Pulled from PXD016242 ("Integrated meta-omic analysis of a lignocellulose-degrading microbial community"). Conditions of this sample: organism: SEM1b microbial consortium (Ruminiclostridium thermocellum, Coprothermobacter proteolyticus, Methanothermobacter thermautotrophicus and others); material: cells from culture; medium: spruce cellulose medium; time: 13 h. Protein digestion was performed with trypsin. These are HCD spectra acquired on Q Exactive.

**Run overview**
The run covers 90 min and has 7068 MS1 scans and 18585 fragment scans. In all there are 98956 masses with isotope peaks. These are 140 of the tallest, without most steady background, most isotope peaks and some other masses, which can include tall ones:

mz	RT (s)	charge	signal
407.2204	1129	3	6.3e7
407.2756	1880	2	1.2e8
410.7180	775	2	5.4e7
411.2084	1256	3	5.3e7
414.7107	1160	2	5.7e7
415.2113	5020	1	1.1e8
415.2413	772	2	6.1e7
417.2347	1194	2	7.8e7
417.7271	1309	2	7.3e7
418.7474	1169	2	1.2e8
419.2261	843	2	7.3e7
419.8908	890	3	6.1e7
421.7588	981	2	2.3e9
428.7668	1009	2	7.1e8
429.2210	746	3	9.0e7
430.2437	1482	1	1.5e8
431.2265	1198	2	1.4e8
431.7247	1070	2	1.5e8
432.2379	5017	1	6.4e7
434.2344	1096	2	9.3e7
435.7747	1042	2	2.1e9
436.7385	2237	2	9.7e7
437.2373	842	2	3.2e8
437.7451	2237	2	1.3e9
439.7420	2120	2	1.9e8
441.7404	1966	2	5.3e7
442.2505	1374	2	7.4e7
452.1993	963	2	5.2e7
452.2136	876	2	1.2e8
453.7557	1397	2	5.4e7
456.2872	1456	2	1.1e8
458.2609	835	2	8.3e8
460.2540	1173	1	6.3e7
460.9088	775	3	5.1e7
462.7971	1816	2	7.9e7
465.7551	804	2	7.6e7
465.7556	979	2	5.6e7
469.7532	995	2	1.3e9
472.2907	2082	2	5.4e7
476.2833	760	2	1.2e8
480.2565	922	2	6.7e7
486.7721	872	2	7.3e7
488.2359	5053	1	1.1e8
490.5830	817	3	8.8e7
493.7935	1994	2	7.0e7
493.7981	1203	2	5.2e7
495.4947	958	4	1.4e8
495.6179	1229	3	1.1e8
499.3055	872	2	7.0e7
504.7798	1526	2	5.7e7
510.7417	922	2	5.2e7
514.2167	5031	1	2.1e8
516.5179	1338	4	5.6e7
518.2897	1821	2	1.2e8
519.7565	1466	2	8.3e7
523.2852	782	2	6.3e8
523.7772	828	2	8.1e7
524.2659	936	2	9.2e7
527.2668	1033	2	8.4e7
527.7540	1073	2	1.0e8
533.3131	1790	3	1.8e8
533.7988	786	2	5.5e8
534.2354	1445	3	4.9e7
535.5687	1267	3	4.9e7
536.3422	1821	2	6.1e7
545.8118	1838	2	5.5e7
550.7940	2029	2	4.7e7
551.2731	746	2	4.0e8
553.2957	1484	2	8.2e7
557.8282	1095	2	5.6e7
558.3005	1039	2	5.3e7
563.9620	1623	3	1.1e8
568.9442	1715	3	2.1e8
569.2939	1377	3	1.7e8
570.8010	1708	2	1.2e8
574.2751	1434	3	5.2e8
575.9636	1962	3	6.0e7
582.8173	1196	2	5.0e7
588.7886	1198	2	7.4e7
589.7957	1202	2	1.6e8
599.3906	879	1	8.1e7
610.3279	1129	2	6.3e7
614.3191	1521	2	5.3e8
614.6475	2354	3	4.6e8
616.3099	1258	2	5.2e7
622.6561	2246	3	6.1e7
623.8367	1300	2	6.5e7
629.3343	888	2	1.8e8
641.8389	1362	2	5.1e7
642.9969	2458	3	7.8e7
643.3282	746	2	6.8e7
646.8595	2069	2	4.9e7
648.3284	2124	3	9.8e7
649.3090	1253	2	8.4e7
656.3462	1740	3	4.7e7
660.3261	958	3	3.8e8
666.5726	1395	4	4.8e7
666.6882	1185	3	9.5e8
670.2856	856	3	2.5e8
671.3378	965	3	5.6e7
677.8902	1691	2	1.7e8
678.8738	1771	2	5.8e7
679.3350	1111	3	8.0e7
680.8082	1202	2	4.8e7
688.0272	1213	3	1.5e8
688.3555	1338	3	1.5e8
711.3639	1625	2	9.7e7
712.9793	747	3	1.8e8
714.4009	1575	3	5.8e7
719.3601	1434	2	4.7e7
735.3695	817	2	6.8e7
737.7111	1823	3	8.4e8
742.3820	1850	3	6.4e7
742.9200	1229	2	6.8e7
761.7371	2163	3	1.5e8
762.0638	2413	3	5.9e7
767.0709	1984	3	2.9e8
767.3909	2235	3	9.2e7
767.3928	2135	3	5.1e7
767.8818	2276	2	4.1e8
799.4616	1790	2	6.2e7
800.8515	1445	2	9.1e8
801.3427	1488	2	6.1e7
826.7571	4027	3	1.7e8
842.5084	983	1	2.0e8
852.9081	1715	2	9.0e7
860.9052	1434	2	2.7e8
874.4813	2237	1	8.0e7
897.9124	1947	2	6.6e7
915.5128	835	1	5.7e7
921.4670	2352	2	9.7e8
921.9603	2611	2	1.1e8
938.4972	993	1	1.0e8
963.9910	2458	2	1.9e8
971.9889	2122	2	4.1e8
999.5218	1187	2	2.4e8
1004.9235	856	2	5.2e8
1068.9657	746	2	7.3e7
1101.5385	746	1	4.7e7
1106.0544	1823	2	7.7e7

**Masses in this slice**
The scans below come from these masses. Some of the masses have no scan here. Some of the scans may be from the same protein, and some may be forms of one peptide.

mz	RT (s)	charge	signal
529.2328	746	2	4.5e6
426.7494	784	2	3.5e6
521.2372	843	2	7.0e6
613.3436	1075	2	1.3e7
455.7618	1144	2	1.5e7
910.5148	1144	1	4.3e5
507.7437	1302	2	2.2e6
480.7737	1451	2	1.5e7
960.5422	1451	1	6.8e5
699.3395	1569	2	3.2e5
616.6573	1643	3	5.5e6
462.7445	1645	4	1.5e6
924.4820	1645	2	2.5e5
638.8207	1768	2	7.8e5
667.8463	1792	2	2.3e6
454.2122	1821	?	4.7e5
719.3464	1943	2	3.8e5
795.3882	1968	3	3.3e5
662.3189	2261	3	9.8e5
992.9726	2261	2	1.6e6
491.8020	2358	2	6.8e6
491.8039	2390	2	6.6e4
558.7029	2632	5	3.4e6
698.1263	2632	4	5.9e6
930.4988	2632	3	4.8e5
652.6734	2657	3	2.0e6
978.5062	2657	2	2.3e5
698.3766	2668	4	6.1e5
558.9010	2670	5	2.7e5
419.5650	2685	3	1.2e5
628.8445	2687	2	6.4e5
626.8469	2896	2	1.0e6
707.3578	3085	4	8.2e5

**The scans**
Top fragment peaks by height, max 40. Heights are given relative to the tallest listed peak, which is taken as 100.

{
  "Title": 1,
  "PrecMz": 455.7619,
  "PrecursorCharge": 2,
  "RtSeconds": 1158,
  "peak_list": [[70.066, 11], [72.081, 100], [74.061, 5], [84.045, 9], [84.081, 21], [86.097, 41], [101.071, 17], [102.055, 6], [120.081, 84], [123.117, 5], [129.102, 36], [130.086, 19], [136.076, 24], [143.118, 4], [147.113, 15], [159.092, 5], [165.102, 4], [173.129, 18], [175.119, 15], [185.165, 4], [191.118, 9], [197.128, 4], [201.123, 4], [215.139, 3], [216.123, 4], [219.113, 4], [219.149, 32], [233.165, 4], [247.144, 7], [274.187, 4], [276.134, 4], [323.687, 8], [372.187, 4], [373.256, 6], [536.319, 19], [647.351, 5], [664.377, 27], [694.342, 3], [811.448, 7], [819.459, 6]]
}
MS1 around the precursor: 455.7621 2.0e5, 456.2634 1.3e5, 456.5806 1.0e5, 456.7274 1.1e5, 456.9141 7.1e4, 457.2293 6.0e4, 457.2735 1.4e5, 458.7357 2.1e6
Best match: VFQYVVR
Confidence in the match: 0.99
From: Methylmalonyl-CoA decarboxylase, gamma subunit (COPRO5265_0908, B5Y8Z2, Coprothermobacter proteolyticus)
Peak annotations: 72.081 V immonium; 120.081 F immonium; 219.149 a2; 664.377 y5; 136.076 Y immonium; 536.319 y4; 101.071 Q immonium; 175.119 y1; 84.045 Q-NH3 immonium; 247.144 b2; 811.448 y6; 373.256 y3; 647.351 y5-NH3; 274.187 y2; 276.134 int(FQ)

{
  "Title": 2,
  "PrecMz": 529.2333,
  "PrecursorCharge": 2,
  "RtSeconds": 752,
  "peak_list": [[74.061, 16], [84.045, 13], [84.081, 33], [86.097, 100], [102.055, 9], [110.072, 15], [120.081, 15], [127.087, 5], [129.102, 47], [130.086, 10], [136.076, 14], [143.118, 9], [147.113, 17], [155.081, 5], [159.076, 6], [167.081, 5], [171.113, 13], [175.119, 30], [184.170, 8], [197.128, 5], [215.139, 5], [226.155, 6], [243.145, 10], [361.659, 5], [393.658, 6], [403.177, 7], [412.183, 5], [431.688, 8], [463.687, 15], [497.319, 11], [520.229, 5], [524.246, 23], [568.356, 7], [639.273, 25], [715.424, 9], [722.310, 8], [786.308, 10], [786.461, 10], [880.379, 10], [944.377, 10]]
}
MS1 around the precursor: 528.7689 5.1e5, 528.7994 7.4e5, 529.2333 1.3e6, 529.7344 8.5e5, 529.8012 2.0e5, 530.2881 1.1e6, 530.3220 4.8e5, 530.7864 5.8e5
Best match: LGTM[Oxidation]DGYER
Confidence in the match: 0.99
From: Adenine phosphoribosyltransferase (apt, B5Y8Y0, Coprothermobacter proteolyticus)
Peak annotations: 86.097 L/I immonium; 175.119 y1; 639.273 y5; 524.246 y4; 74.061 T immonium; 463.687 y8-H2O^2; 136.076 Y immonium; 84.045 E-H2O immonium; 171.113 b2; 880.379 y8-CH4SO; 944.377 y8; 786.308 y6; 102.055 E immonium; 143.118 a2; 722.310 y6-CH4SO; 159.076 int(GT); 393.658 y6^2; 520.229 prec-H2O^2; 361.659 y6-CH4SO^2

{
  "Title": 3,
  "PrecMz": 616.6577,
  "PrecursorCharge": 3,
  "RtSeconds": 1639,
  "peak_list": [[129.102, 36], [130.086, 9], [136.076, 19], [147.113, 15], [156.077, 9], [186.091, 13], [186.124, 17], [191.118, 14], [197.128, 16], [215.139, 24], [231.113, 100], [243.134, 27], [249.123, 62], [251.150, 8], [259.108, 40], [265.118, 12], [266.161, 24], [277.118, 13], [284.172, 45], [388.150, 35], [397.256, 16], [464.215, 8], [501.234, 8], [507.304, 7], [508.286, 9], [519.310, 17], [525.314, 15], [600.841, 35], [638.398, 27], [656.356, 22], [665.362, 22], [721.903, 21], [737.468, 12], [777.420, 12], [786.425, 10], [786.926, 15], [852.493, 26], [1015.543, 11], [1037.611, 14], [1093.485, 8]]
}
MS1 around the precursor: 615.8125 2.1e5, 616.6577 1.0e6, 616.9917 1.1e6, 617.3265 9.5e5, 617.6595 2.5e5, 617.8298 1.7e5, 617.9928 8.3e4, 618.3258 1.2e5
Best match: EFELEYGKDVLQIHK
Confidence in the match: 0.99
From: Adenine phosphoribosyltransferase (apt, B5Y8Y0, Coprothermobacter proteolyticus)
Peak annotations: 249.123 a2; 284.172 y2; 259.108 b2-H2O; 129.102 y1-H2O; 600.841 y10^2; 388.150 b3-H2O; 243.134 int(EL); 638.398 y5; 852.493 y7; 215.139 int(EL-CO); 266.161 y2-H2O; 656.356 y11-H2O^2; 665.362 y11^2; 721.903 y12^2; 136.076 Y immonium; 186.124 int(GK); 519.310 y9^2; 397.256 y3; 147.113 y1; 525.314 y4; 786.926 y13^2 M+1; 1037.611 y9; 277.118 b2; 777.420 y13-H2O^2; 737.468 y6; 786.425 y13^2; 130.086 y1-NH3; 508.286 y4-NH3; 1093.485 b9-H2O; 464.215 int(YGKD); 251.150 int(IH); 501.234 b4-H2O; 507.304 y4-H2O

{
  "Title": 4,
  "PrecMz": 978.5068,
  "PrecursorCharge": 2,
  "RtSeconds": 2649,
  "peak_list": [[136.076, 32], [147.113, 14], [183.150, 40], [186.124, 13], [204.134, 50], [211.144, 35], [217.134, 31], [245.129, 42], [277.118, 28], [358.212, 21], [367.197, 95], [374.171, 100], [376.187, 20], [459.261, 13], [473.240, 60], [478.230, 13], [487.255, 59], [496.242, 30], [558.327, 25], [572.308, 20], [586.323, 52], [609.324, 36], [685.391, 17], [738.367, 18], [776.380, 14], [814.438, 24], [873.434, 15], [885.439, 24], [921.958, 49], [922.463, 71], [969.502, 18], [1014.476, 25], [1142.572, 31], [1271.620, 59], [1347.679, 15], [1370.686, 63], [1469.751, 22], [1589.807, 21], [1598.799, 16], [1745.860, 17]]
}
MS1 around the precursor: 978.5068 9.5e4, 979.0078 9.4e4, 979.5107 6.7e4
Best match: LPFEVVEKEFELEYGK
Confidence in the match: 0.99
From: Adenine phosphoribosyltransferase (apt, B5Y8Y0, Coprothermobacter proteolyticus)
Peak annotations: 374.171 int(PFE); 367.197 y3; 922.463 y15^2 M+1; 1370.686 y11; 473.240 int(PFEV); 1271.620 y10; 487.255 b4; 586.323 b5; 204.134 y2; 921.958 y15^2; 245.129 int(PF); 183.150 a2; 609.324 y5; 211.144 b2; 136.076 Y immonium; 217.134 int(PF-CO); 1142.572 y9; 496.242 y4; 277.118 int(FE); 558.327 a5; 1014.476 y8; 885.439 y7; 814.438 b7; 1469.751 y12; 358.212 b3; 1589.807 b13; 572.308 int(PFEVV); 376.187 int(FEV); 969.502 prec-H2O^2; 738.367 y6; 685.391 b6; 1745.860 y14; 1598.799 y13; 1347.679 b11; 873.434 y14^2; 147.113 y1; 186.124 y2-H2O; 478.230 y4-H2O; 459.261 a4

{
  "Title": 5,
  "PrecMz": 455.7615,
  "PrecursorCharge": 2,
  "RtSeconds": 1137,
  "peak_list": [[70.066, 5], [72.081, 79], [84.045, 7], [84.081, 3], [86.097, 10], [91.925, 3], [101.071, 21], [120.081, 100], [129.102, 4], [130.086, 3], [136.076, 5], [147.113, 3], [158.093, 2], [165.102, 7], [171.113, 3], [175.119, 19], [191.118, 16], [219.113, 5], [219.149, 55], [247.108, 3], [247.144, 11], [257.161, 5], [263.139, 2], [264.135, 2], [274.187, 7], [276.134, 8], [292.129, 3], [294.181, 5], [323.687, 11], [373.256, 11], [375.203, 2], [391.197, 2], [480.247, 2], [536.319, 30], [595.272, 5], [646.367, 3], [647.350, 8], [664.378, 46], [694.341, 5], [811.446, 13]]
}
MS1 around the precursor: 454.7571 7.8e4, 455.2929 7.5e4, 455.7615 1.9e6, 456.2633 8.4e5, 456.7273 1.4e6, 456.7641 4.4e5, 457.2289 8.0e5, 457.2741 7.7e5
The same precursor as scan 1 and at about the same time. Recurring here: that scan's b2, y1, y2, y3, y4, y5 and y6.
Best match: VFQYVVR
Confidence in the match: 0.99
From: Methylmalonyl-CoA decarboxylase, gamma subunit (COPRO5265_0908, B5Y8Z2, Coprothermobacter proteolyticus)
Peak annotations: 120.081 F immonium; 72.081 V immonium; 219.149 a2; 664.378 y5; 536.319 y4; 101.071 Q immonium; 175.119 y1; 811.446 y6; 373.256 y3; 247.144 b2; 276.134 int(FQ); 647.350 y5-NH3; 84.045 Q-NH3 immonium; 274.187 y2; 257.161 y2-NH3; 136.076 Y immonium; 292.129 int(QY); 391.197 int(QYV); 375.203 b3; 263.139 int(YV); 158.093 y1-NH3; 264.135 int(QY-CO)

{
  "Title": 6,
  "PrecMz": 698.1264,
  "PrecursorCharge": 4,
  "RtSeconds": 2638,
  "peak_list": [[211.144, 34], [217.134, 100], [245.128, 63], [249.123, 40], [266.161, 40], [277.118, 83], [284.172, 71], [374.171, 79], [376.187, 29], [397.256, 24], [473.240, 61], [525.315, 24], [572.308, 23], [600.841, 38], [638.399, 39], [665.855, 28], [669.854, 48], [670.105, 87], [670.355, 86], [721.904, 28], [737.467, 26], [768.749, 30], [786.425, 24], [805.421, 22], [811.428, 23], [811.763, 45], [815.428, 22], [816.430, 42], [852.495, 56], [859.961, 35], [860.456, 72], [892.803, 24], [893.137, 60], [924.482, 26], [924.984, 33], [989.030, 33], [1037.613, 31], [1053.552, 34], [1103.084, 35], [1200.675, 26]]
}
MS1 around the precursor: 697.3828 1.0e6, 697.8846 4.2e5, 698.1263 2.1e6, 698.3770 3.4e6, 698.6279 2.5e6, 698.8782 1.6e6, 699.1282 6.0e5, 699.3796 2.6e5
Relative to scan 4, the neutral mass is about 833.48 Da heavier. The peaks in common include scan 4's b2. Moved by the same mass: scan 4's y2 to 1037.613 (y9 here), y3 to 1200.675 (y10 here).
Best match: LPFEVVEKEFELEYGKDVLQIHK
Confidence in the match: 0.99
From: Adenine phosphoribosyltransferase (apt, B5Y8Y0, Coprothermobacter proteolyticus)
Peak annotations: 670.105 y22^4 M+1; 670.355 y22^4 M+2; 374.171 int(PFE); 860.456 y21^3; 284.172 y2; 473.240 int(PFEV); 893.137 y22^3 M+1; 852.495 y7; 669.854 y22^4; 811.763 y20^3 M+1; 266.161 y2-H2O; 638.399 y5; 600.841 y10^2; 859.961 y14^2; 1053.552 b9-H2O; 211.144 b2; 924.984 y15^2 M+1; 1037.613 y9; 376.187 int(FEV); 721.904 y12^2; 737.467 y6; 1200.675 y10; 924.482 y15^2; 525.315 y4; 892.803 y22^3; 397.256 y3; 786.425 y13^2; 572.308 int(PFEVV); 811.428 y20^3

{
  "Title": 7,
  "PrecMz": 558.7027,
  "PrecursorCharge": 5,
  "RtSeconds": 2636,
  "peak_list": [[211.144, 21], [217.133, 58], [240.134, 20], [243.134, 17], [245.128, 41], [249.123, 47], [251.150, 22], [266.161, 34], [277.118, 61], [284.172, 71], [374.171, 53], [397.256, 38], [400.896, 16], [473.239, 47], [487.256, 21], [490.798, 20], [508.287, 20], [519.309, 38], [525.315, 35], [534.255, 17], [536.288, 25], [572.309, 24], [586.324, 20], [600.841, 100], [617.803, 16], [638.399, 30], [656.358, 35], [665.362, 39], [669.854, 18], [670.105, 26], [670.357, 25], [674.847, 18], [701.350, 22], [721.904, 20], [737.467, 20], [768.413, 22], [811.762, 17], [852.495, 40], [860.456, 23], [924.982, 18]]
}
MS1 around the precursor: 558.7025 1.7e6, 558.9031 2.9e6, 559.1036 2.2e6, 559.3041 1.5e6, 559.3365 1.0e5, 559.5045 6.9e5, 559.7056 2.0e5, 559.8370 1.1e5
The same neutral mass as scan 6, in a different charge state and at about the same time. The peaks in common include scan 6's y3, y4, y5, y6, y7, y10^2, y12^2 and y21^3.
Best match: LPFEVVEKEFELEYGKDVLQIHK
Confidence in the match: 0.99
From: Adenine phosphoribosyltransferase (apt, B5Y8Y0, Coprothermobacter proteolyticus)
Peak annotations: 600.841 y10^2; 284.172 y2; 277.118 int(FE); 217.133 int(PF-CO); 374.171 int(PFE); 249.123 int(FE-CO); 473.239 int(PFEV); 245.128 int(PF); 852.495 y7; 665.362 y11^2; 519.309 y9^2; 397.256 y3; 656.358 y11-H2O^2; 525.315 y4; 266.161 y2-H2O; 638.399 y5; 536.288 b9^2; 572.309 int(PFEVV); 860.456 y21^3; 251.150 int(IH); 768.413 y19^3; 701.350 int(PFEVVE); 487.256 b4; 211.144 b2; 721.904 y12^2; 586.324 b5; 508.287 y4-NH3; 490.798 y8^2; 737.467 y6; 534.255 int(EKEF); 243.134 int(EL); 400.896 y10^3

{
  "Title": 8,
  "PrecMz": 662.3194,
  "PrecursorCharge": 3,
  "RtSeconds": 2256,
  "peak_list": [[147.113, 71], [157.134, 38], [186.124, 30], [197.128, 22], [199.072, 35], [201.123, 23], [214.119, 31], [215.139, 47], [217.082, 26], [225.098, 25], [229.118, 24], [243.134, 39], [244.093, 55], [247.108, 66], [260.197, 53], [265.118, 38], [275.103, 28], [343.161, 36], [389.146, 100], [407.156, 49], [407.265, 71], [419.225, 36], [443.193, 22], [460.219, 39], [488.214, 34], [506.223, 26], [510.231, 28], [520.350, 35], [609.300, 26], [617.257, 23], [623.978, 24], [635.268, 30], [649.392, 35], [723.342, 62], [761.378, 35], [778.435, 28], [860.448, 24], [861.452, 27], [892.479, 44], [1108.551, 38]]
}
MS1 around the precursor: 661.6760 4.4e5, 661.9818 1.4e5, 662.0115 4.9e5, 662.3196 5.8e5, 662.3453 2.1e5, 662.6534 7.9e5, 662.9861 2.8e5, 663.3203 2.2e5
Best match: EYNVEIESENEEIFLK
Confidence in the match: 0.99
From: Methylmalonyl-CoA decarboxylase, gamma subunit (COPRO5265_0908, B5Y8Z2, Coprothermobacter proteolyticus)
Peak annotations: 389.146 b3-H2O; 147.113 y1; 407.265 y3; 244.093 int(EN); 260.197 y2; 407.156 b3; 215.139 int(EI-CO); 892.479 y7; 243.134 int(EI); 265.118 a2; 1108.551 y9; 343.161 int(NVE); 520.350 y4; 649.392 y5; 199.072 int(ES-H2O); 488.214 b4-H2O; 214.119 int(NV); 635.268 b5; 186.124 int(NV-CO); 275.103 b2-H2O; 778.435 y6; 506.223 b4; 217.082 int(ES); 229.118 int(VE); 201.123 int(VE-CO); 617.257 b5-H2O

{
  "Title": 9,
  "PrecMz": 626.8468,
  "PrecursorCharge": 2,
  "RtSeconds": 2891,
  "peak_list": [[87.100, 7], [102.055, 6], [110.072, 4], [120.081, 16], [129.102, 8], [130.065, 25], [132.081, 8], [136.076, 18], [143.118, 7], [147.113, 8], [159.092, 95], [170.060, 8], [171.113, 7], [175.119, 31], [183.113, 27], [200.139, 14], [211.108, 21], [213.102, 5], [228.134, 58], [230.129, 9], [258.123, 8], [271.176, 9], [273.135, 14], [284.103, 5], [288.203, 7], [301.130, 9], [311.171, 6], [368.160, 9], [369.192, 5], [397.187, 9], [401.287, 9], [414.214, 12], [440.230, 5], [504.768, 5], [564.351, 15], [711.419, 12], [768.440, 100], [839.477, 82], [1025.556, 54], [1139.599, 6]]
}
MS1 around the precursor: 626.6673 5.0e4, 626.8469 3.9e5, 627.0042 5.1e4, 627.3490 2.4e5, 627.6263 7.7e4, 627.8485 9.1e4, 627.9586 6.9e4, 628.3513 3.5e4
Best match: LNWAGFYILR
Confidence in the match: 0.99
From: GAF domain-containing protein (SAMN05660923_00821, A0A1H2TVQ6, Tepidimicrobium xylanilyticum)
Peak annotations: 768.440 y6; 159.092 W immonium; 839.477 y7; 228.134 b2; 1025.556 y8; 175.119 y1; 211.108 b2-NH3; 136.076 Y immonium; 120.081 F immonium; 564.351 y4; 200.139 a2; 273.135 int(NW-CO); 711.419 y5; 414.214 b3; 301.130 int(NW); 397.187 b3-NH3; 271.176 y2-NH3; 368.160 int(GFY); 230.129 int(WA-CO); 401.287 y3; 258.123 int(WA); 288.203 y2; 1139.599 y9; 504.768 y8-NH3^2

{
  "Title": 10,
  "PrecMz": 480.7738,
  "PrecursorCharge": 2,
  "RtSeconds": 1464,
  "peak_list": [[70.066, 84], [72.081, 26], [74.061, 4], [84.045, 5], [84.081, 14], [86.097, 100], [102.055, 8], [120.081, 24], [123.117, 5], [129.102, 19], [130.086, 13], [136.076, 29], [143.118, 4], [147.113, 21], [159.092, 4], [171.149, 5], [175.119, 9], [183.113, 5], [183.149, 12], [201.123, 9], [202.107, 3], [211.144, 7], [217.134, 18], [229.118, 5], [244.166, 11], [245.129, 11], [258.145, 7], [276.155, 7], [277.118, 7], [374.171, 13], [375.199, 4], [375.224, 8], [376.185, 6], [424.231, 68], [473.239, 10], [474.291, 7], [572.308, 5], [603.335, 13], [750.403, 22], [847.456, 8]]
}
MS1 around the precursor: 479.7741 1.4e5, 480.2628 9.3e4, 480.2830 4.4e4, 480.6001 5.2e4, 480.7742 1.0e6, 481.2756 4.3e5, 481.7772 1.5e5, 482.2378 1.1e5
Relative to scan 4, the neutral mass is about 995.47 Da lighter. Shared peaks include that scan's b2 and y1. Moved by the same mass: that scan's y10 to 276.155 (y2 here), y11 to 375.224 (y3 here), y12 to 474.291 (y4 here), y13 to 603.335 (y5 here), y14 to 750.403 (y6 here).
Best match: LPFEVVEK
Confidence in the match: 0.99
From: Adenine phosphoribosyltransferase (apt, B5Y8Y0, Coprothermobacter proteolyticus)
Peak annotations: 86.097 L/I immonium; 70.066 P immonium; 424.231 y7^2; 72.081 V immonium; 120.081 F immonium; 750.403 y6; 147.113 y1; 129.102 y1-H2O; 217.134 int(PF-CO); 84.081 K-NH3 immonium; 603.335 y5; 130.086 y1-NH3; 374.171 int(PFE); 183.149 a2; 245.129 int(PF); 473.239 int(PFEV); 201.123 int(EV-CO); 847.456 y7; 375.224 y3; 102.055 E immonium; 258.145 y2-H2O; 276.155 y2; 474.291 y4; 277.118 int(FE); 211.144 b2; 376.185 int(FEV); 572.308 int(PFEVV); 84.045 E-H2O immonium; 229.118 int(EV)

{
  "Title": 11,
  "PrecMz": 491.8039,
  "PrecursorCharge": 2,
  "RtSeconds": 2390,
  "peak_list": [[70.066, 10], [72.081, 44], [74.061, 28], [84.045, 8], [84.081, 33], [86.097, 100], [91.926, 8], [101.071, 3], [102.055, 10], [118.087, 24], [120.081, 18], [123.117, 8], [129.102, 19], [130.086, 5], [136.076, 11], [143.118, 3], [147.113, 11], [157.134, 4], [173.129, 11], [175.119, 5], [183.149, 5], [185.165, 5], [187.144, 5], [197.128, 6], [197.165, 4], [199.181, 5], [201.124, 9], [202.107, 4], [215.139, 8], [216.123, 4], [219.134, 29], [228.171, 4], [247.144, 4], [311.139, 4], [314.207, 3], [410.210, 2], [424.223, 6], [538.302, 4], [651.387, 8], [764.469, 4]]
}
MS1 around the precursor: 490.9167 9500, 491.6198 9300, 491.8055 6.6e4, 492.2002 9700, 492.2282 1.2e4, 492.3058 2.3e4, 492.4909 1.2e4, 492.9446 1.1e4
Best match: KVFYLLTV
Confidence in the match: 0.99
From: Adenine phosphoribosyltransferase (apt, B5Y8Y0, Coprothermobacter proteolyticus)
Peak annotations: 86.097 L/I immonium; 72.081 V immonium; 84.081 K-NH3 immonium; 219.134 y2; 74.061 T immonium; 118.087 y1; 120.081 F immonium; 136.076 Y immonium; 201.124 y2-H2O; 215.139 int(LT); 651.387 b5; 197.128 int(LT-H2O); 424.223 int(FYL); 187.144 int(LT-CO); 311.139 int(FY); 764.469 b6; 538.302 b4; 228.171 b2; 247.144 int(VF); 314.207 y3-H2O; 410.210 int(VFY)

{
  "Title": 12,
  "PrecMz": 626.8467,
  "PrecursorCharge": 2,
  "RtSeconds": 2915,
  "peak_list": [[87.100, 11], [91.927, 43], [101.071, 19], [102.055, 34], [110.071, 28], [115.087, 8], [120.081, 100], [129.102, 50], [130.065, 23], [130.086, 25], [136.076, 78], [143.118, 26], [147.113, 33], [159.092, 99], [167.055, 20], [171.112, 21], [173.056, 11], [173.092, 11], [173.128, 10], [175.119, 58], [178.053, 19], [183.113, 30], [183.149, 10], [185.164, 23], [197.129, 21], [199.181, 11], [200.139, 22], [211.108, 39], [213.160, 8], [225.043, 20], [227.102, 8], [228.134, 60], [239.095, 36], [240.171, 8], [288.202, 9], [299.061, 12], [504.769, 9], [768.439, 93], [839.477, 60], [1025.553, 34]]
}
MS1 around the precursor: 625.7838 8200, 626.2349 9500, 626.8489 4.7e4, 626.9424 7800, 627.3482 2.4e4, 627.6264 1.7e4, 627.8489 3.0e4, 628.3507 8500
Same precursor as scan 9 and at about the same time. Shared peaks include scan 9's b2, y1, y2, y6, y7 and y8.
Best match: LNWAGFYILR
Confidence in the match: 0.99
From: GAF domain-containing protein (SAMN05660923_00821, A0A1H2TVQ6, Tepidimicrobium xylanilyticum)
Peak annotations: 120.081 F immonium; 159.092 W immonium; 768.439 y6; 136.076 Y immonium; 228.134 b2; 839.477 y7; 175.119 y1; 211.108 b2-NH3; 1025.553 y8; 200.139 a2; 504.769 y8-NH3^2; 288.202 y2

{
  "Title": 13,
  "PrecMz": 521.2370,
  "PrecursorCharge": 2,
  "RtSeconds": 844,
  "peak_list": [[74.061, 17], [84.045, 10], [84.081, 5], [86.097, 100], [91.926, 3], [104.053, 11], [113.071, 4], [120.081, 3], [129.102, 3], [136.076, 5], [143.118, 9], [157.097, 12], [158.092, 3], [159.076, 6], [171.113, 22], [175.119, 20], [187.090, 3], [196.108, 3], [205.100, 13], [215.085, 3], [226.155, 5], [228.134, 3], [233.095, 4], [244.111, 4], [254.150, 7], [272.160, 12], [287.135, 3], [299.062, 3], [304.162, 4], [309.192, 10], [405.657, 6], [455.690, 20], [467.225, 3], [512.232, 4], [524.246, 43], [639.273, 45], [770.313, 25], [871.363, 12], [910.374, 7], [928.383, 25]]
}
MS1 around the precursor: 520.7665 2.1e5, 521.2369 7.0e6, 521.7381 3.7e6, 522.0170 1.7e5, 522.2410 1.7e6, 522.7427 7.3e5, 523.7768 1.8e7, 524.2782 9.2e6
Relative to scan 2, the neutral mass is about 15.99 Da lighter. Shared peaks include that scan's b2, y1, y4 and y5. Moved by the same mass: that scan's y6 to 770.313, y8 to 928.383.
Best match: LGTMDGYER
Confidence in the match: 0.99
From: Adenine phosphoribosyltransferase (apt, B5Y8Y0, Coprothermobacter proteolyticus)
Peak annotations: 86.097 L/I immonium; 639.273 y5; 524.246 y4; 770.313 y6; 928.383 y8; 171.113 b2; 455.690 y8-H2O^2; 175.119 y1; 74.061 T immonium; 205.100 int(TM-CO); 871.363 y7; 272.160 b3; 104.053 M immonium; 84.045 E-H2O immonium; 143.118 a2; 254.150 b3-H2O; 910.374 y8-H2O; 159.076 int(GT); 136.076 Y immonium; 512.232 prec-H2O^2; 233.095 int(TM); 304.162 y2; 158.092 y1-NH3; 467.225 y3; 215.085 int(TM-H2O); 287.135 y2-NH3

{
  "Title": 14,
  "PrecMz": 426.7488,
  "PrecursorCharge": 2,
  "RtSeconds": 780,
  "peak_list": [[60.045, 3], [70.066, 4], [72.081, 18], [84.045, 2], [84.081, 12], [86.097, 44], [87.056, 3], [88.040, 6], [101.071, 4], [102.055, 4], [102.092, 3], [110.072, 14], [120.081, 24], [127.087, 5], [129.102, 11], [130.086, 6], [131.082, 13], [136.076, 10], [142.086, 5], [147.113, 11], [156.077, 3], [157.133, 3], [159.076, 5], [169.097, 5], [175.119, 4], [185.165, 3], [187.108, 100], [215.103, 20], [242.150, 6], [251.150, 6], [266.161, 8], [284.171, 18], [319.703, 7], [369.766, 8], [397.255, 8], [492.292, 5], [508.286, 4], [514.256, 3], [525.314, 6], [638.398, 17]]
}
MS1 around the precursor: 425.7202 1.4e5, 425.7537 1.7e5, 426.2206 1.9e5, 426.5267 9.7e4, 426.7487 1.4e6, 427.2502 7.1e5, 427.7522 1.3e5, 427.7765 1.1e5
Against scan 3, the neutral mass is about 995.47 Da lighter. Shared peaks include scan 3's y1, y2, y3, y4 and y5.
Best match: DVLQIHK
Confidence in the match: 0.90
From: Adenine phosphoribosyltransferase (apt, B5Y8Y0, Coprothermobacter proteolyticus)
Peak annotations: 187.108 a2; 86.097 L/I immonium; 215.103 b2; 72.081 V immonium; 284.171 y2; 638.398 y5; 110.072 H immonium; 84.081 K-NH3 immonium; 147.113 y1; 129.102 y1-H2O; 266.161 y2-H2O; 397.255 y3; 319.703 y5^2; 242.150 int(LQ); 130.086 y1-NH3; 525.314 y4; 88.040 a1; 251.150 int(IH); 492.292 int(LQIH); 508.286 y4-NH3; 101.071 Q immonium; 84.045 Q-NH3 immonium

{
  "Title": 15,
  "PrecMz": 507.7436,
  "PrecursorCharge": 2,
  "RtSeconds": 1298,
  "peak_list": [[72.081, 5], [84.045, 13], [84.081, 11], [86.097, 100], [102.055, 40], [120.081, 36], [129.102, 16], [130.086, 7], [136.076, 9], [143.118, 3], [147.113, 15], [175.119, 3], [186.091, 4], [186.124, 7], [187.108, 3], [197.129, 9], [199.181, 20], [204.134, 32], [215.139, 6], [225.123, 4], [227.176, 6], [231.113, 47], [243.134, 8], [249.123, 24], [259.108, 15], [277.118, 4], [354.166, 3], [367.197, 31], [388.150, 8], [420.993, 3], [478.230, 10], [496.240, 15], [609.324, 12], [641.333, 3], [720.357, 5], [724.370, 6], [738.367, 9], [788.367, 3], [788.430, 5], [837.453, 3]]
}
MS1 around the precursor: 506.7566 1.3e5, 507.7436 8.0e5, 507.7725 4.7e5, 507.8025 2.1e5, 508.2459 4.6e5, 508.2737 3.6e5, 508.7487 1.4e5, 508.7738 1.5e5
Relative to scan 3, the neutral mass is about 833.48 Da lighter. Recurring here: scan 3's b2 and y1. Moved by the same mass: scan 3's y9 to 204.134 (y2 here).
Best match: EFELEYGK
Confidence in the match: 0.99
From: Adenine phosphoribosyltransferase (apt, B5Y8Y0, Coprothermobacter proteolyticus)
Peak annotations: 86.097 L/I immonium; 102.055 a1; 120.081 F immonium; 204.134 y2; 367.197 y3; 249.123 a2; 129.102 y1-H2O; 147.113 y1; 259.108 b2-H2O; 496.240 y4; 84.045 E-H2O immonium; 609.324 y5; 84.081 K-NH3 immonium; 478.230 y4-H2O; 738.367 y6; 136.076 Y immonium; 243.134 int(EL); 388.150 b3-H2O; 130.086 y1-NH3; 186.124 y2-H2O; 215.139 int(EL-CO); 720.357 y6-H2O; 225.123 int(EL-H2O); 277.118 b2; 187.108 y2-NH3

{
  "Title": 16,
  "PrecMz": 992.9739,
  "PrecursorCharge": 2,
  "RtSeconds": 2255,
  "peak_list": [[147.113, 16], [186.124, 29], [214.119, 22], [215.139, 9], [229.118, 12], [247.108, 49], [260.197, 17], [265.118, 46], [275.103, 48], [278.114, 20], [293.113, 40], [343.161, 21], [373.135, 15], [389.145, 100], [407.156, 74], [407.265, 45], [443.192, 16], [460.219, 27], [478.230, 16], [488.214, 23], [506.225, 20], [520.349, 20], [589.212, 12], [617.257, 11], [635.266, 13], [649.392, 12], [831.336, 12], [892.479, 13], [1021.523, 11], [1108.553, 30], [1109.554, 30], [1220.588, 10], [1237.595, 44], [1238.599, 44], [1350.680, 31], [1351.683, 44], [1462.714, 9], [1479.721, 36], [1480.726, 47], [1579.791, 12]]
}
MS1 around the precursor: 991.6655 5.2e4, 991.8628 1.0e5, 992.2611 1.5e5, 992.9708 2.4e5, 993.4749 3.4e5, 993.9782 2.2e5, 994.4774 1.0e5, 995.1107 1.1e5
Same neutral mass as scan 8, in a different charge state and at about the same time. The peaks in common include scan 8's b5, y1, y2, y3, y4, y5, y7 and y9.
Best match: EYNVEIESENEEIFLK
Confidence in the match: 0.99
From: Methylmalonyl-CoA decarboxylase, gamma subunit (COPRO5265_0908, B5Y8Z2, Coprothermobacter proteolyticus)
Peak annotations: 389.145 b3-H2O; 407.156 b3; 275.103 b2-H2O; 1480.726 y12 M+1; 265.118 a2; 407.265 y3; 1238.599 y10 M+1; 1237.595 y10; 1351.683 y11 M+1; 293.113 b2; 1479.721 y12; 1350.680 y11; 1109.554 y9 M+1; 1108.553 y9; 186.124 int(NV-CO); 488.214 b4-H2O; 214.119 int(NV); 343.161 int(NVE); 278.114 int(YN); 520.349 y4; 506.225 b4; 260.197 y2; 147.113 y1; 478.230 a4; 373.135 int(ENE); 892.479 y7; 635.266 b5; 649.392 y5; 229.118 int(VE); 617.257 b5-H2O; 1021.523 y8

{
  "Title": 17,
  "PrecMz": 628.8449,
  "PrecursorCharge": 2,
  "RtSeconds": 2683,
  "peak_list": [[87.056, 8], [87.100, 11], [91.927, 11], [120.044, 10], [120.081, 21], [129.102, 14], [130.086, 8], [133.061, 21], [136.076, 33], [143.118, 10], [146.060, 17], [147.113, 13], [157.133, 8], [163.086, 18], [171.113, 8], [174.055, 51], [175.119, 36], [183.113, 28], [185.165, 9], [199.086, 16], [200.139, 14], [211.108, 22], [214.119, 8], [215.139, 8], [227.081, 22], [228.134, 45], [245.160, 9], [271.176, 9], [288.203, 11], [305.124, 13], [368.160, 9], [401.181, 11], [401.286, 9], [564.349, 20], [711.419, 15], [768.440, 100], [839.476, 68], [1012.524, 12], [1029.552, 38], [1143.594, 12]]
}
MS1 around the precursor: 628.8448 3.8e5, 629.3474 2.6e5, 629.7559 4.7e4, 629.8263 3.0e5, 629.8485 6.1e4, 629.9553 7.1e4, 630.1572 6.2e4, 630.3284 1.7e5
Against scan 9, the neutral mass is about 4.00 Da heavier. The peaks in common include scan 9's b2, y1, y2, y3, y4, y5, y6 and y7. Shifted by that mass: scan 9's y8 to 1029.552, y9 to 1143.594.
Best match: LNW[Trp->Kynurenin]AGFYILR
Confidence in the match: 0.90
From: GAF domain-containing protein (SAMN05660923_00821, A0A1H2TVQ6, Tepidimicrobium xylanilyticum)
Peak annotations: 768.440 y6; 839.476 y7; 228.134 b2; 1029.552 y8; 175.119 y1; 136.076 Y immonium; 211.108 b2-NH3; 120.081 F immonium; 564.349 y4; 711.419 y5; 200.139 a2; 305.124 int(NW[Trp->Kynurenin]); 1012.524 y8-NH3; 1143.594 y9; 288.203 y2; 401.181 b3-NH3; 368.160 int(GFY); 271.176 y2-NH3; 401.286 y3; 87.056 N immonium

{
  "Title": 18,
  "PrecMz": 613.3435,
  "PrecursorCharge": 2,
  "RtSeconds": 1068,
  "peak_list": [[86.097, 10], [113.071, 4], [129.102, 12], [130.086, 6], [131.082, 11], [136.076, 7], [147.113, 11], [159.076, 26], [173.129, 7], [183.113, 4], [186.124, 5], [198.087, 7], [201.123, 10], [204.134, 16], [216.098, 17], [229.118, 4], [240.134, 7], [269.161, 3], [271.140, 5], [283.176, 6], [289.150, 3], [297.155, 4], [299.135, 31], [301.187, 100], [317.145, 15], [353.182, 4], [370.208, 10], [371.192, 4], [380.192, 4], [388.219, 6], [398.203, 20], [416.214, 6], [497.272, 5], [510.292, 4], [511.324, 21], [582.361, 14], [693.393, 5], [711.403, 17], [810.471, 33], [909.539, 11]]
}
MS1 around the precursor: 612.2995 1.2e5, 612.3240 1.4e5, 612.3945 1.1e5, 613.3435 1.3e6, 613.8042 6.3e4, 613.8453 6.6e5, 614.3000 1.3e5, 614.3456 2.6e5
Best match: TGGTVVEAPLPGK
Confidence in the match: 0.99
From: Methylmalonyl-CoA decarboxylase, gamma subunit (COPRO5265_0908, B5Y8Z2, Coprothermobacter proteolyticus)
Peak annotations: 301.187 y3; 810.471 y8; 299.135 b4-H2O; 159.076 b2; 511.324 y5; 398.203 b5-H2O; 216.098 b3; 711.403 y7; 204.134 y2; 317.145 b4; 582.361 y6; 129.102 y1-H2O; 147.113 y1; 909.539 y9; 131.082 a2; 201.123 int(TV); 86.097 L/I immonium; 173.129 int(TV-CO); 198.087 b3-H2O; 283.176 y3-H2O; 416.214 b5; 388.219 a5; 130.086 y1-NH3; 497.272 b6-H2O; 186.124 y2-H2O; 693.393 y7-H2O; 183.113 int(TV-H2O); 229.118 int(VE); 289.150 a4

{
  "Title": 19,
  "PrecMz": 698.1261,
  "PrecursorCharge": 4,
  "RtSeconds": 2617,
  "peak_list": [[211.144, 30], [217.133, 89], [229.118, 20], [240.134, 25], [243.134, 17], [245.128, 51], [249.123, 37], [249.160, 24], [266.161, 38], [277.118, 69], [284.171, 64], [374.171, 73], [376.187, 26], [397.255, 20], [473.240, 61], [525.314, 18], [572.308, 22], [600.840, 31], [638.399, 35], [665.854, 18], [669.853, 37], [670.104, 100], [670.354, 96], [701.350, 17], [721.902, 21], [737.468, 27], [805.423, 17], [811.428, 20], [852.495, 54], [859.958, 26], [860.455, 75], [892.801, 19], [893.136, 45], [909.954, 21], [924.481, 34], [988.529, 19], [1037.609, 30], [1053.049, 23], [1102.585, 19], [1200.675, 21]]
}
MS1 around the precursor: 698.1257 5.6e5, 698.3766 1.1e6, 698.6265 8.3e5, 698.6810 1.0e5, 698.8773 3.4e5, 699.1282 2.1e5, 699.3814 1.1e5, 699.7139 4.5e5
Same precursor as scan 6 and at about the same time. Shared peaks include scan 6's y10^2, y12^2, y14^2, y15^2, y20^3, y21^3, y22^3 and y22^4.
Best match: LPFEVVEKEFELEYGKDVLQIHK
Confidence in the match: 0.99
From: Adenine phosphoribosyltransferase (apt, B5Y8Y0, Coprothermobacter proteolyticus)
Peak annotations: 670.104 y22^4 M+1; 670.354 y22^4 M+2; 860.455 y21^3; 374.171 int(PFE); 284.171 y2; 473.240 int(PFEV); 852.495 y7; 893.136 y22^3 M+1; 266.161 y2-H2O; 669.853 y22^4; 638.399 y5; 924.481 y15^2; 600.840 y10^2; 1037.609 y9; 211.144 b2; 737.468 y6; 376.187 int(FEV); 859.958 y14^2; 1053.049 y17^2; 572.308 int(PFEVV); 1200.675 y10; 721.902 y12^2; 811.428 y20^3; 397.255 y3; 1102.585 y18^2; 988.529 y16^2; 892.801 y22^3; 525.314 y4; 701.350 int(PFEVVE)

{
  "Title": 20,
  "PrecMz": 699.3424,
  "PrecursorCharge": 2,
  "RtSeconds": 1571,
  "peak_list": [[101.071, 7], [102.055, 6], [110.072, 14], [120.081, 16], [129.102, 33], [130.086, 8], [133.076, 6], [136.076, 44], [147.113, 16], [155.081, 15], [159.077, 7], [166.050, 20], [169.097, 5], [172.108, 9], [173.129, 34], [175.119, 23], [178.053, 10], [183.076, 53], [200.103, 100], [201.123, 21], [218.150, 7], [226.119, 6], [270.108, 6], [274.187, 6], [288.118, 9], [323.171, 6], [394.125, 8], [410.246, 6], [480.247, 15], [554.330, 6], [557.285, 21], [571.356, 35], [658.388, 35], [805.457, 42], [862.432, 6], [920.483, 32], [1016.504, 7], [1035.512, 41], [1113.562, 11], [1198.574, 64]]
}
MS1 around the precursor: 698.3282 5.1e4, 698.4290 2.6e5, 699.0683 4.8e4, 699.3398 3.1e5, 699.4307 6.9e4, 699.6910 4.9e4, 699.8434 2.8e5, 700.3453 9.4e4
Best match: AQYDDFSPSIVR
Confidence in the match: 0.99
From: NADP-reducing hydrogenase subunit HndC (hndD, F4LQL4, Tepidanaerobacter acetatoxydans)
Peak annotations: 200.103 b2; 1198.574 y10; 183.076 b2-NH3; 136.076 Y immonium; 805.457 y7; 1035.512 y9; 571.356 y5; 658.388 y6; 173.129 int(SI-CO); 920.483 y8; 175.119 y1; 201.123 int(SI); 120.081 F immonium; 172.108 a2; 394.125 int(YDD); 101.071 Q immonium; 274.187 y2; 554.330 y5-NH3

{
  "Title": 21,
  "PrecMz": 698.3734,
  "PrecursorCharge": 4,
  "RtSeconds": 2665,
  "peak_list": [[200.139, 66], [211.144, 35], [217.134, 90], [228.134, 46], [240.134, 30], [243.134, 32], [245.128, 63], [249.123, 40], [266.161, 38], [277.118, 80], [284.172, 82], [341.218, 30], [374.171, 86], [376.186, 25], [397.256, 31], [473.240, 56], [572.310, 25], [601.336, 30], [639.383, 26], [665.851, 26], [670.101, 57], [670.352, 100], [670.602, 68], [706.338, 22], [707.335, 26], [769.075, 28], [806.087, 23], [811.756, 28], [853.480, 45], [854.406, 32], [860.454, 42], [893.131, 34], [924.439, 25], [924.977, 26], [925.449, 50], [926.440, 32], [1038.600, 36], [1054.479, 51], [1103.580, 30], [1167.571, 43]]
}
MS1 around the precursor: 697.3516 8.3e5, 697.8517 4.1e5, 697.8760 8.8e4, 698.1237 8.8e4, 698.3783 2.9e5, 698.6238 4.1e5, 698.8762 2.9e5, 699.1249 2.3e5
Relative to scan 7, this peptide measures about 0.99 Da heavier. The peaks in common include that scan's b2, y2 and y3. Moved by the same mass, divided by the ion's charge: scan 7's y5 to 639.383, y7 to 853.480, y10^2 to 601.336, y11^2 to 665.851.
Best match: LPFEVVEKEFELEYGKDVLQ[Deamidated]IHK
Confidence in the match: 0.98
From: Adenine phosphoribosyltransferase (apt, B5Y8Y0, Coprothermobacter proteolyticus)
Peak annotations: 670.352 y22^4 M+1; 374.171 int(PFE); 284.172 y2; 670.602 y22^4 M+2; 670.101 y22^4; 473.240 int(PFEV); 853.480 y7; 860.454 y14^2; 266.161 y2-H2O; 1038.600 y9; 211.144 b2; 893.131 y22^3; 397.256 y3; 601.336 y10^2; 811.756 y20^3; 639.383 y5; 924.977 y15^2; 665.851 y11^2; 572.310 int(PFEVV); 376.186 int(FEV)

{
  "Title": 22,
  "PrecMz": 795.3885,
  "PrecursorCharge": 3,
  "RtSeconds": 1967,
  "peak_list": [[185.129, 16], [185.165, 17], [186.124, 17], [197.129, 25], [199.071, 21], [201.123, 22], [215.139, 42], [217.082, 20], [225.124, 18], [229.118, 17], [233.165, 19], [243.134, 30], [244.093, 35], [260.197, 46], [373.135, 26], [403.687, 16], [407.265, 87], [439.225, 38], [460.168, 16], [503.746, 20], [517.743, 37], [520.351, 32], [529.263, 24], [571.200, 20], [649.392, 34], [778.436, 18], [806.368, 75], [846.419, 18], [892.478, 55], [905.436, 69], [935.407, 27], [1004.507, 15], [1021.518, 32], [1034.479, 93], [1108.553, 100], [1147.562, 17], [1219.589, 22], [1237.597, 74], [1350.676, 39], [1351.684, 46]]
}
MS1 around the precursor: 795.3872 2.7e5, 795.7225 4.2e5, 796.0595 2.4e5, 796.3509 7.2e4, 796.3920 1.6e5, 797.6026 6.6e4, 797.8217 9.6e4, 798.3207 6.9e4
Against scan 8, the neutral mass is about 399.21 Da heavier. Shared peaks include scan 8's y2, y3, y4, y5, y6, y7 and y9. Moved by the same mass: that scan's b3 to 806.368 (b7 here), b4 to 905.436 (b8 here), b5 to 1034.479 (b9 here).
Best match: VN[Deamidated]GKEYNVEIESENEEIFLK
Confidence in the match: 0.95
From: Methylmalonyl-CoA decarboxylase, gamma subunit (COPRO5265_0908, B5Y8Z2, Coprothermobacter proteolyticus)
Peak annotations: 1108.553 y9; 1034.479 b9; 407.265 y3; 806.368 b7; 1237.597 y10; 905.436 b8; 892.478 y7; 1351.684 y11 M+1; 260.197 y2; 215.139 int(EI-CO); 1350.676 y11; 517.743 b9^2; 244.093 int(EN); 649.392 y5; 1021.518 y8; 520.351 y4; 243.134 int(EI); 373.135 int(ENE); 529.263 b5; 201.123 int(VE-CO); 1219.589 y10-H2O; 199.071 int(ES-H2O); 217.082 int(ES); 225.124 int(EI-H2O); 778.436 y6; 1147.562 b10; 229.118 int(VE); 186.124 int(GK); 460.168 int(ESEN); 403.687 b7^2

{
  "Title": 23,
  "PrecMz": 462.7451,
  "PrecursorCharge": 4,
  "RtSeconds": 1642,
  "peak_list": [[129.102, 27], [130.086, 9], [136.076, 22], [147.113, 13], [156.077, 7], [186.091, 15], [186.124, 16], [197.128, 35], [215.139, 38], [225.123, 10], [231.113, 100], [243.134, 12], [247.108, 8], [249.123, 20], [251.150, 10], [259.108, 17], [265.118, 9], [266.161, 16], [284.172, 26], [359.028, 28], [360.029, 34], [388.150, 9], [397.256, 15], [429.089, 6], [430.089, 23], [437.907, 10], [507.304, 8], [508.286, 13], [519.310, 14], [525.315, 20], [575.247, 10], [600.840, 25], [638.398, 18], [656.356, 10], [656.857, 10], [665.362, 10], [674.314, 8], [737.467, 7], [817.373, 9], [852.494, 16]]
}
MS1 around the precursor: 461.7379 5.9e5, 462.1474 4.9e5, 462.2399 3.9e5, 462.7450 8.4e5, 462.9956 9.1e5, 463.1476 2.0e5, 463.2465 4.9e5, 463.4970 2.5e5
Same neutral mass as scan 3, in a different charge state and at about the same time. The peaks in common include that scan's y3, y4, y5, y6, y7, y9^2, y10^2 and y11^2.
Best match: EFELEYGKDVLQIHK
Confidence in the match: 0.99
From: Adenine phosphoribosyltransferase (apt, B5Y8Y0, Coprothermobacter proteolyticus)
Peak annotations: 129.102 y1-H2O; 284.172 y2; 600.840 y10^2; 136.076 Y immonium; 525.315 y4; 249.123 a2; 638.398 y5; 259.108 b2-H2O; 266.161 y2-H2O; 852.494 y7; 397.256 y3; 519.310 y9^2; 508.286 y4-NH3; 147.113 y1; 656.857 y11-H2O^2 M+1; 656.356 y11-H2O^2; 665.362 y11^2; 388.150 b3-H2O; 130.086 y1-NH3; 507.304 y4-H2O; 737.467 y6

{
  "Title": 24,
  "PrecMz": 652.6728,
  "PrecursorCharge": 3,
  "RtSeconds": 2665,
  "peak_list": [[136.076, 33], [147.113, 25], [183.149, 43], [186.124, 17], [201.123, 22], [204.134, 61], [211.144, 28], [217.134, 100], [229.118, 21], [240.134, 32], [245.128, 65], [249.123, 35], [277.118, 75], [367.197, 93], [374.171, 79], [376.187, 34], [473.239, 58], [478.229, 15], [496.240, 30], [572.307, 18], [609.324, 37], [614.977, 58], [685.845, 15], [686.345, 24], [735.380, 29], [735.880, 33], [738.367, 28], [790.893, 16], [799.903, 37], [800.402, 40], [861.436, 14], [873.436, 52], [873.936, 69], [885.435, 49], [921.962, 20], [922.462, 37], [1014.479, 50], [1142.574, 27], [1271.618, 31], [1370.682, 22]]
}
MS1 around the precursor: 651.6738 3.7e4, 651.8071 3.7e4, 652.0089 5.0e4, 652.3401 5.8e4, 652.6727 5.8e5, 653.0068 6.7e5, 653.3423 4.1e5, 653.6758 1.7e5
Same neutral mass as scan 4, in a different charge state and at about the same time. Shared peaks include scan 4's y6, y7, y8, y9, y10, y11, y14^2 and y15^2.
Best match: LPFEVVEKEFELEYGK
Confidence in the match: 0.99
From: Adenine phosphoribosyltransferase (apt, B5Y8Y0, Coprothermobacter proteolyticus)
Peak annotations: 217.134 int(PF-CO); 367.197 y3; 374.171 int(PFE); 277.118 int(FE); 873.936 y14^2 M+1; 245.128 int(PF); 204.134 y2; 473.239 int(PFEV); 614.977 y15^3; 873.436 y14^2; 1014.479 y8; 885.435 y7; 183.149 a2; 800.402 y13^2 M+1; 799.903 y13^2; 609.324 y5; 922.462 y15^2 M+1; 249.123 int(FE-CO); 376.187 int(FEV); 735.880 y12^2 M+1; 136.076 Y immonium; 1271.618 y10; 496.240 y4; 735.380 y12^2; 211.144 b2; 738.367 y6; 1142.574 y9; 147.113 y1; 686.345 y11^2 M+1; 201.123 int(EV-CO); 1370.682 y11; 229.118 int(EV); 921.962 y15^2; 572.307 int(PFEVV); 186.124 y2-H2O; 790.893 y13-H2O^2; 685.845 y11^2; 478.229 y4-H2O

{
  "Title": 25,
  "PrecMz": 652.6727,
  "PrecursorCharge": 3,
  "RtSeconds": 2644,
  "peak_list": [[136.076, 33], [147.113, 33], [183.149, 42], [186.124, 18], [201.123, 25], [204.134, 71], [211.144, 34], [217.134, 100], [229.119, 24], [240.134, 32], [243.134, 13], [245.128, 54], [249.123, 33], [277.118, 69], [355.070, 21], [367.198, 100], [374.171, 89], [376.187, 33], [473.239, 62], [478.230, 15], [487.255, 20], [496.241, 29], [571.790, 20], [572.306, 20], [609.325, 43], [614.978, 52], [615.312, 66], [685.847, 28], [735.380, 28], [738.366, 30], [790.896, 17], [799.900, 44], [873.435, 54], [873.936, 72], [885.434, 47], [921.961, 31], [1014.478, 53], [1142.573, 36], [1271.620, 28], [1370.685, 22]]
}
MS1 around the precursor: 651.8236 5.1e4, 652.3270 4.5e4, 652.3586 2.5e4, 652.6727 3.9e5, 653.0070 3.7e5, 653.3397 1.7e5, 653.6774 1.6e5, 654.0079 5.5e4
The same precursor as scan 24 and at about the same time. The peaks in common include that scan's y10, y11, y11^2, y12^2, y13^2, y14^2, y15^2 and y15^3.
Best match: LPFEVVEKEFELEYGK
Confidence in the match: 0.99
From: Adenine phosphoribosyltransferase (apt, B5Y8Y0, Coprothermobacter proteolyticus)
Peak annotations: 367.198 y3; 217.134 int(PF-CO); 374.171 int(PFE); 873.936 y14^2 M+1; 204.134 y2; 277.118 int(FE); 615.312 y15^3 M+1; 473.239 int(PFEV); 245.128 int(PF); 873.435 y14^2; 1014.478 y8; 614.978 y15^3; 885.434 y7; 799.900 y13^2; 609.325 y5; 183.149 a2; 1142.573 y9; 211.144 b2; 147.113 y1; 376.187 int(FEV); 136.076 Y immonium; 249.123 int(FE-CO); 921.961 y15^2; 738.366 y6; 496.241 y4; 735.380 y12^2; 1271.620 y10; 685.847 y11^2; 201.123 int(EV-CO); 229.119 int(EV); 1370.685 y11; 572.306 int(PFEVV); 487.255 b4; 571.790 y9^2; 186.124 y2-H2O; 790.896 y13-H2O^2; 478.230 y4-H2O; 243.134 int(EL)

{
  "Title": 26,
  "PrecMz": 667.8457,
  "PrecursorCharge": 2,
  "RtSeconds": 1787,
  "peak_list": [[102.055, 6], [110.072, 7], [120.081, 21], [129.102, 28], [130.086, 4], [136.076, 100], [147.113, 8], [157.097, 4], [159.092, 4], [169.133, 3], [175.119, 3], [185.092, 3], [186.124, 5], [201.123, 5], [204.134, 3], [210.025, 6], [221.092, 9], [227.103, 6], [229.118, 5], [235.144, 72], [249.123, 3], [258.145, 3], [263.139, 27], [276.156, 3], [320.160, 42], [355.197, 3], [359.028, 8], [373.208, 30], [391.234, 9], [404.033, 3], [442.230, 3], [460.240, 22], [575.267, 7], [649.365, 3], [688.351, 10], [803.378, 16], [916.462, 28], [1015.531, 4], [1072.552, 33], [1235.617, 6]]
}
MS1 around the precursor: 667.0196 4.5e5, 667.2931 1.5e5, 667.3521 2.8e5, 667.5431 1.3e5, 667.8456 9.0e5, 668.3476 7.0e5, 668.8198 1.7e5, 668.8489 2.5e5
Best match: VYGVLDLDSPEK
Confidence in the match: 0.99
From: GAF domain-containing protein (SAMN05660923_00821, A0A1H2TVQ6, Tepidimicrobium xylanilyticum)
Peak annotations: 136.076 Y immonium; 235.144 a2; 320.160 b3; 1072.552 y10; 373.208 y3; 129.102 y1-H2O; 916.462 y8; 263.139 b2; 460.240 y4; 803.378 y7; 688.351 y6; 221.092 int(YG); 147.113 y1; 575.267 y5; 102.055 E immonium; 227.103 int(PE); 1235.617 y11; 201.123 int(LD-CO); 229.118 int(LD); 1015.531 y9; 157.097 int(GV); 130.086 y1-NH3; 185.092 int(SP); 355.197 y3-H2O; 258.145 y2-H2O; 276.156 y2; 442.230 y4-H2O

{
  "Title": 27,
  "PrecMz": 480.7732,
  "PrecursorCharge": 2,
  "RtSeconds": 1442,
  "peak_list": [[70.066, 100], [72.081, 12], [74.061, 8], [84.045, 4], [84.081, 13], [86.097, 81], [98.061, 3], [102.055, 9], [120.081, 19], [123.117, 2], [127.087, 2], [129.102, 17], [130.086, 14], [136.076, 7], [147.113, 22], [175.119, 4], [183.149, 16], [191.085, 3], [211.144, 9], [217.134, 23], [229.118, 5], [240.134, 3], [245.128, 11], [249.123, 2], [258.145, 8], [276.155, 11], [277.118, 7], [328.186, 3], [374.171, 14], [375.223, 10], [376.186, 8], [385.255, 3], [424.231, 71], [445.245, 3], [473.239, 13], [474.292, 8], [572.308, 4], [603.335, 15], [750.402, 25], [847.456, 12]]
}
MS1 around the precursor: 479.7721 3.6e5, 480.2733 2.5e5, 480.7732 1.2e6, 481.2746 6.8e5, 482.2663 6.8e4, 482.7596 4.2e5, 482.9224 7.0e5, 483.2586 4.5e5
Same precursor as scan 10 and at about the same time. Recurring here: that scan's y1, y2, y3, y4, y5, y6, y7 and y7^2.
Best match: LPFEVVEK
Confidence in the match: 0.99
From: Adenine phosphoribosyltransferase (apt, B5Y8Y0, Coprothermobacter proteolyticus)
Peak annotations: 70.066 P immonium; 86.097 L/I immonium; 424.231 y7^2; 750.402 y6; 217.134 int(PF-CO); 147.113 y1; 120.081 F immonium; 129.102 y1-H2O; 183.149 a2; 603.335 y5; 374.171 int(PFE); 130.086 y1-NH3; 84.081 K-NH3 immonium; 473.239 int(PFEV); 72.081 V immonium; 847.456 y7; 276.155 y2; 245.128 int(PF); 375.223 y3; 211.144 b2; 102.055 E immonium; 258.145 y2-H2O; 376.186 int(FEV); 474.292 y4; 277.118 int(FE); 229.118 int(EV); 572.308 int(PFEVV); 84.045 E-H2O immonium; 328.186 int(EVV); 249.123 int(FE-CO)

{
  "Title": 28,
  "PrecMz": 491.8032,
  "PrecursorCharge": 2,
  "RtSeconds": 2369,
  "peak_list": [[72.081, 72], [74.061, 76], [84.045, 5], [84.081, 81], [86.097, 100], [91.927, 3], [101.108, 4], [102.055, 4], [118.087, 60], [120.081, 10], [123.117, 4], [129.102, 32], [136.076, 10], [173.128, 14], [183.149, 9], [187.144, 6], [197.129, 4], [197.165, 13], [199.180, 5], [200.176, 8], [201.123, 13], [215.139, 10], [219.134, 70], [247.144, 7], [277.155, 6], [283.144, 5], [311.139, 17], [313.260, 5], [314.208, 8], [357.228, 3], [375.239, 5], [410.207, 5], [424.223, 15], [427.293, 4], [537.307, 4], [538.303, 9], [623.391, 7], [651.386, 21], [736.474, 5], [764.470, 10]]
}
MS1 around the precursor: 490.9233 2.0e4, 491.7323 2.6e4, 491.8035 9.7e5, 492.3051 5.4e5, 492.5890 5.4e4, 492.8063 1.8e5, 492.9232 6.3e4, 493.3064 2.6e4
Same precursor as scan 11 and at about the same time. Recurring here: scan 11's b4, b5, b6, y1 and y2.
Best match: KVFYLLTV
Confidence in the match: 0.99
From: Adenine phosphoribosyltransferase (apt, B5Y8Y0, Coprothermobacter proteolyticus)
Peak annotations: 86.097 L/I immonium; 84.081 K-NH3 immonium; 74.061 T immonium; 72.081 V immonium; 219.134 y2; 118.087 y1; 651.386 b5; 311.139 int(FY); 424.223 int(FYL); 201.123 y2-H2O; 136.076 Y immonium; 215.139 int(LT); 764.470 b6; 120.081 F immonium; 538.303 b4; 200.176 a2; 314.208 y3-H2O; 623.391 a5; 247.144 int(VF); 277.155 int(YL); 187.144 int(LT-CO); 410.207 int(VFY); 736.474 a6; 375.239 b3; 283.144 int(FY-CO); 101.108 a1; 197.129 int(LT-H2O); 427.293 y4-H2O; 537.307 int(FYLL); 357.228 b3-H2O

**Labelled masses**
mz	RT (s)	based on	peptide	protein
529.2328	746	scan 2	LGTM[Oxidation]DGYER	apt
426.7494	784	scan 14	DVLQIHK	apt
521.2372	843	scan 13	LGTMDGYER	apt
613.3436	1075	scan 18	TGGTVVEAPLPGK	Methylmalonyl-CoA decarboxylase, gamma subunit (B5Y8Z2)
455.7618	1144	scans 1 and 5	VFQYVVR	Methylmalonyl-CoA decarboxylase, gamma subunit (B5Y8Z2)
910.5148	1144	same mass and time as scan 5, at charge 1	VFQYVVR	Methylmalonyl-CoA decarboxylase, gamma subunit (B5Y8Z2)
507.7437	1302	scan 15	EFELEYGK	apt
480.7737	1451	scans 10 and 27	LPFEVVEK	apt
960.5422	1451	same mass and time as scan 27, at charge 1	LPFEVVEK	apt
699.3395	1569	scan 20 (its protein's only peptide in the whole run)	AQYDDFSPSIVR	hndD (rests on one peptide)
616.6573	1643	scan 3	EFELEYGKDVLQIHK	apt
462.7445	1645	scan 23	EFELEYGKDVLQIHK	apt
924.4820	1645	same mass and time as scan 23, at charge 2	EFELEYGKDVLQIHK	apt
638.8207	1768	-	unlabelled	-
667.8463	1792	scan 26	VYGVLDLDSPEK	GAF domain-containing protein (A0A1H2TVQ6)
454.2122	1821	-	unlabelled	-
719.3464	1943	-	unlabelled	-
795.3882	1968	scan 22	VN[Deamidated]GKEYNVEIESENEEIFLK	Methylmalonyl-CoA decarboxylase, gamma subunit (B5Y8Z2)
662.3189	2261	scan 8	EYNVEIESENEEIFLK	Methylmalonyl-CoA decarboxylase, gamma subunit (B5Y8Z2)
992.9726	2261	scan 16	EYNVEIESENEEIFLK	Methylmalonyl-CoA decarboxylase, gamma subunit (B5Y8Z2)
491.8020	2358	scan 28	KVFYLLTV	apt
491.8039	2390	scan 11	KVFYLLTV	apt
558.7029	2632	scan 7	LPFEVVEKEFELEYGKDVLQIHK	apt
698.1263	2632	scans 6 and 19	LPFEVVEKEFELEYGKDVLQIHK	apt
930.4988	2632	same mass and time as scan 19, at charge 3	LPFEVVEKEFELEYGKDVLQIHK	apt
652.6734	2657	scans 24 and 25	LPFEVVEKEFELEYGK	apt
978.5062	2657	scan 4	LPFEVVEKEFELEYGK	apt
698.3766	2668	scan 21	LPFEVVEKEFELEYGKDVLQ[Deamidated]IHK	apt
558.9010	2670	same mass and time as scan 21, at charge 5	LPFEVVEKEFELEYGKDVLQ[Deamidated]IHK	apt
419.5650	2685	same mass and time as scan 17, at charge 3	LNW[Trp->Kynurenin]AGFYILR	GAF domain-containing protein (A0A1H2TVQ6)
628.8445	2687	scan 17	LNW[Trp->Kynurenin]AGFYILR	GAF domain-containing protein (A0A1H2TVQ6)
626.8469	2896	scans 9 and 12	LNWAGFYILR	GAF domain-containing protein (A0A1H2TVQ6)
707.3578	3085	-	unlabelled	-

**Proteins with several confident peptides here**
- Scans 1, 5, 8, 16, 18 and 22: 4 peptides of Methylmalonyl-CoA decarboxylase, gamma subunit (COPRO5265_0908, B5Y8Z2, Coprothermobacter proteolyticus). These scans cover residues 4-30 and 78-90 of its 149 residues.
- Scans 2, 3, 4, 6, 7, 10, 11, 13, 14, 15, 19, 21, 23, 24, 25, 27 and 28: 8 peptides of Adenine phosphoribosyltransferase (apt, B5Y8Y0, Coprothermobacter proteolyticus). These scans cover residues 86-108, 153-161 and 168-175 of its 175 residues.
- Scans 9, 12, 17 and 26: 2 peptides of GAF domain-containing protein (SAMN05660923_00821, A0A1H2TVQ6, Tepidimicrobium xylanilyticum). These scans cover residues 51-60 and 127-138 of its 165 residues.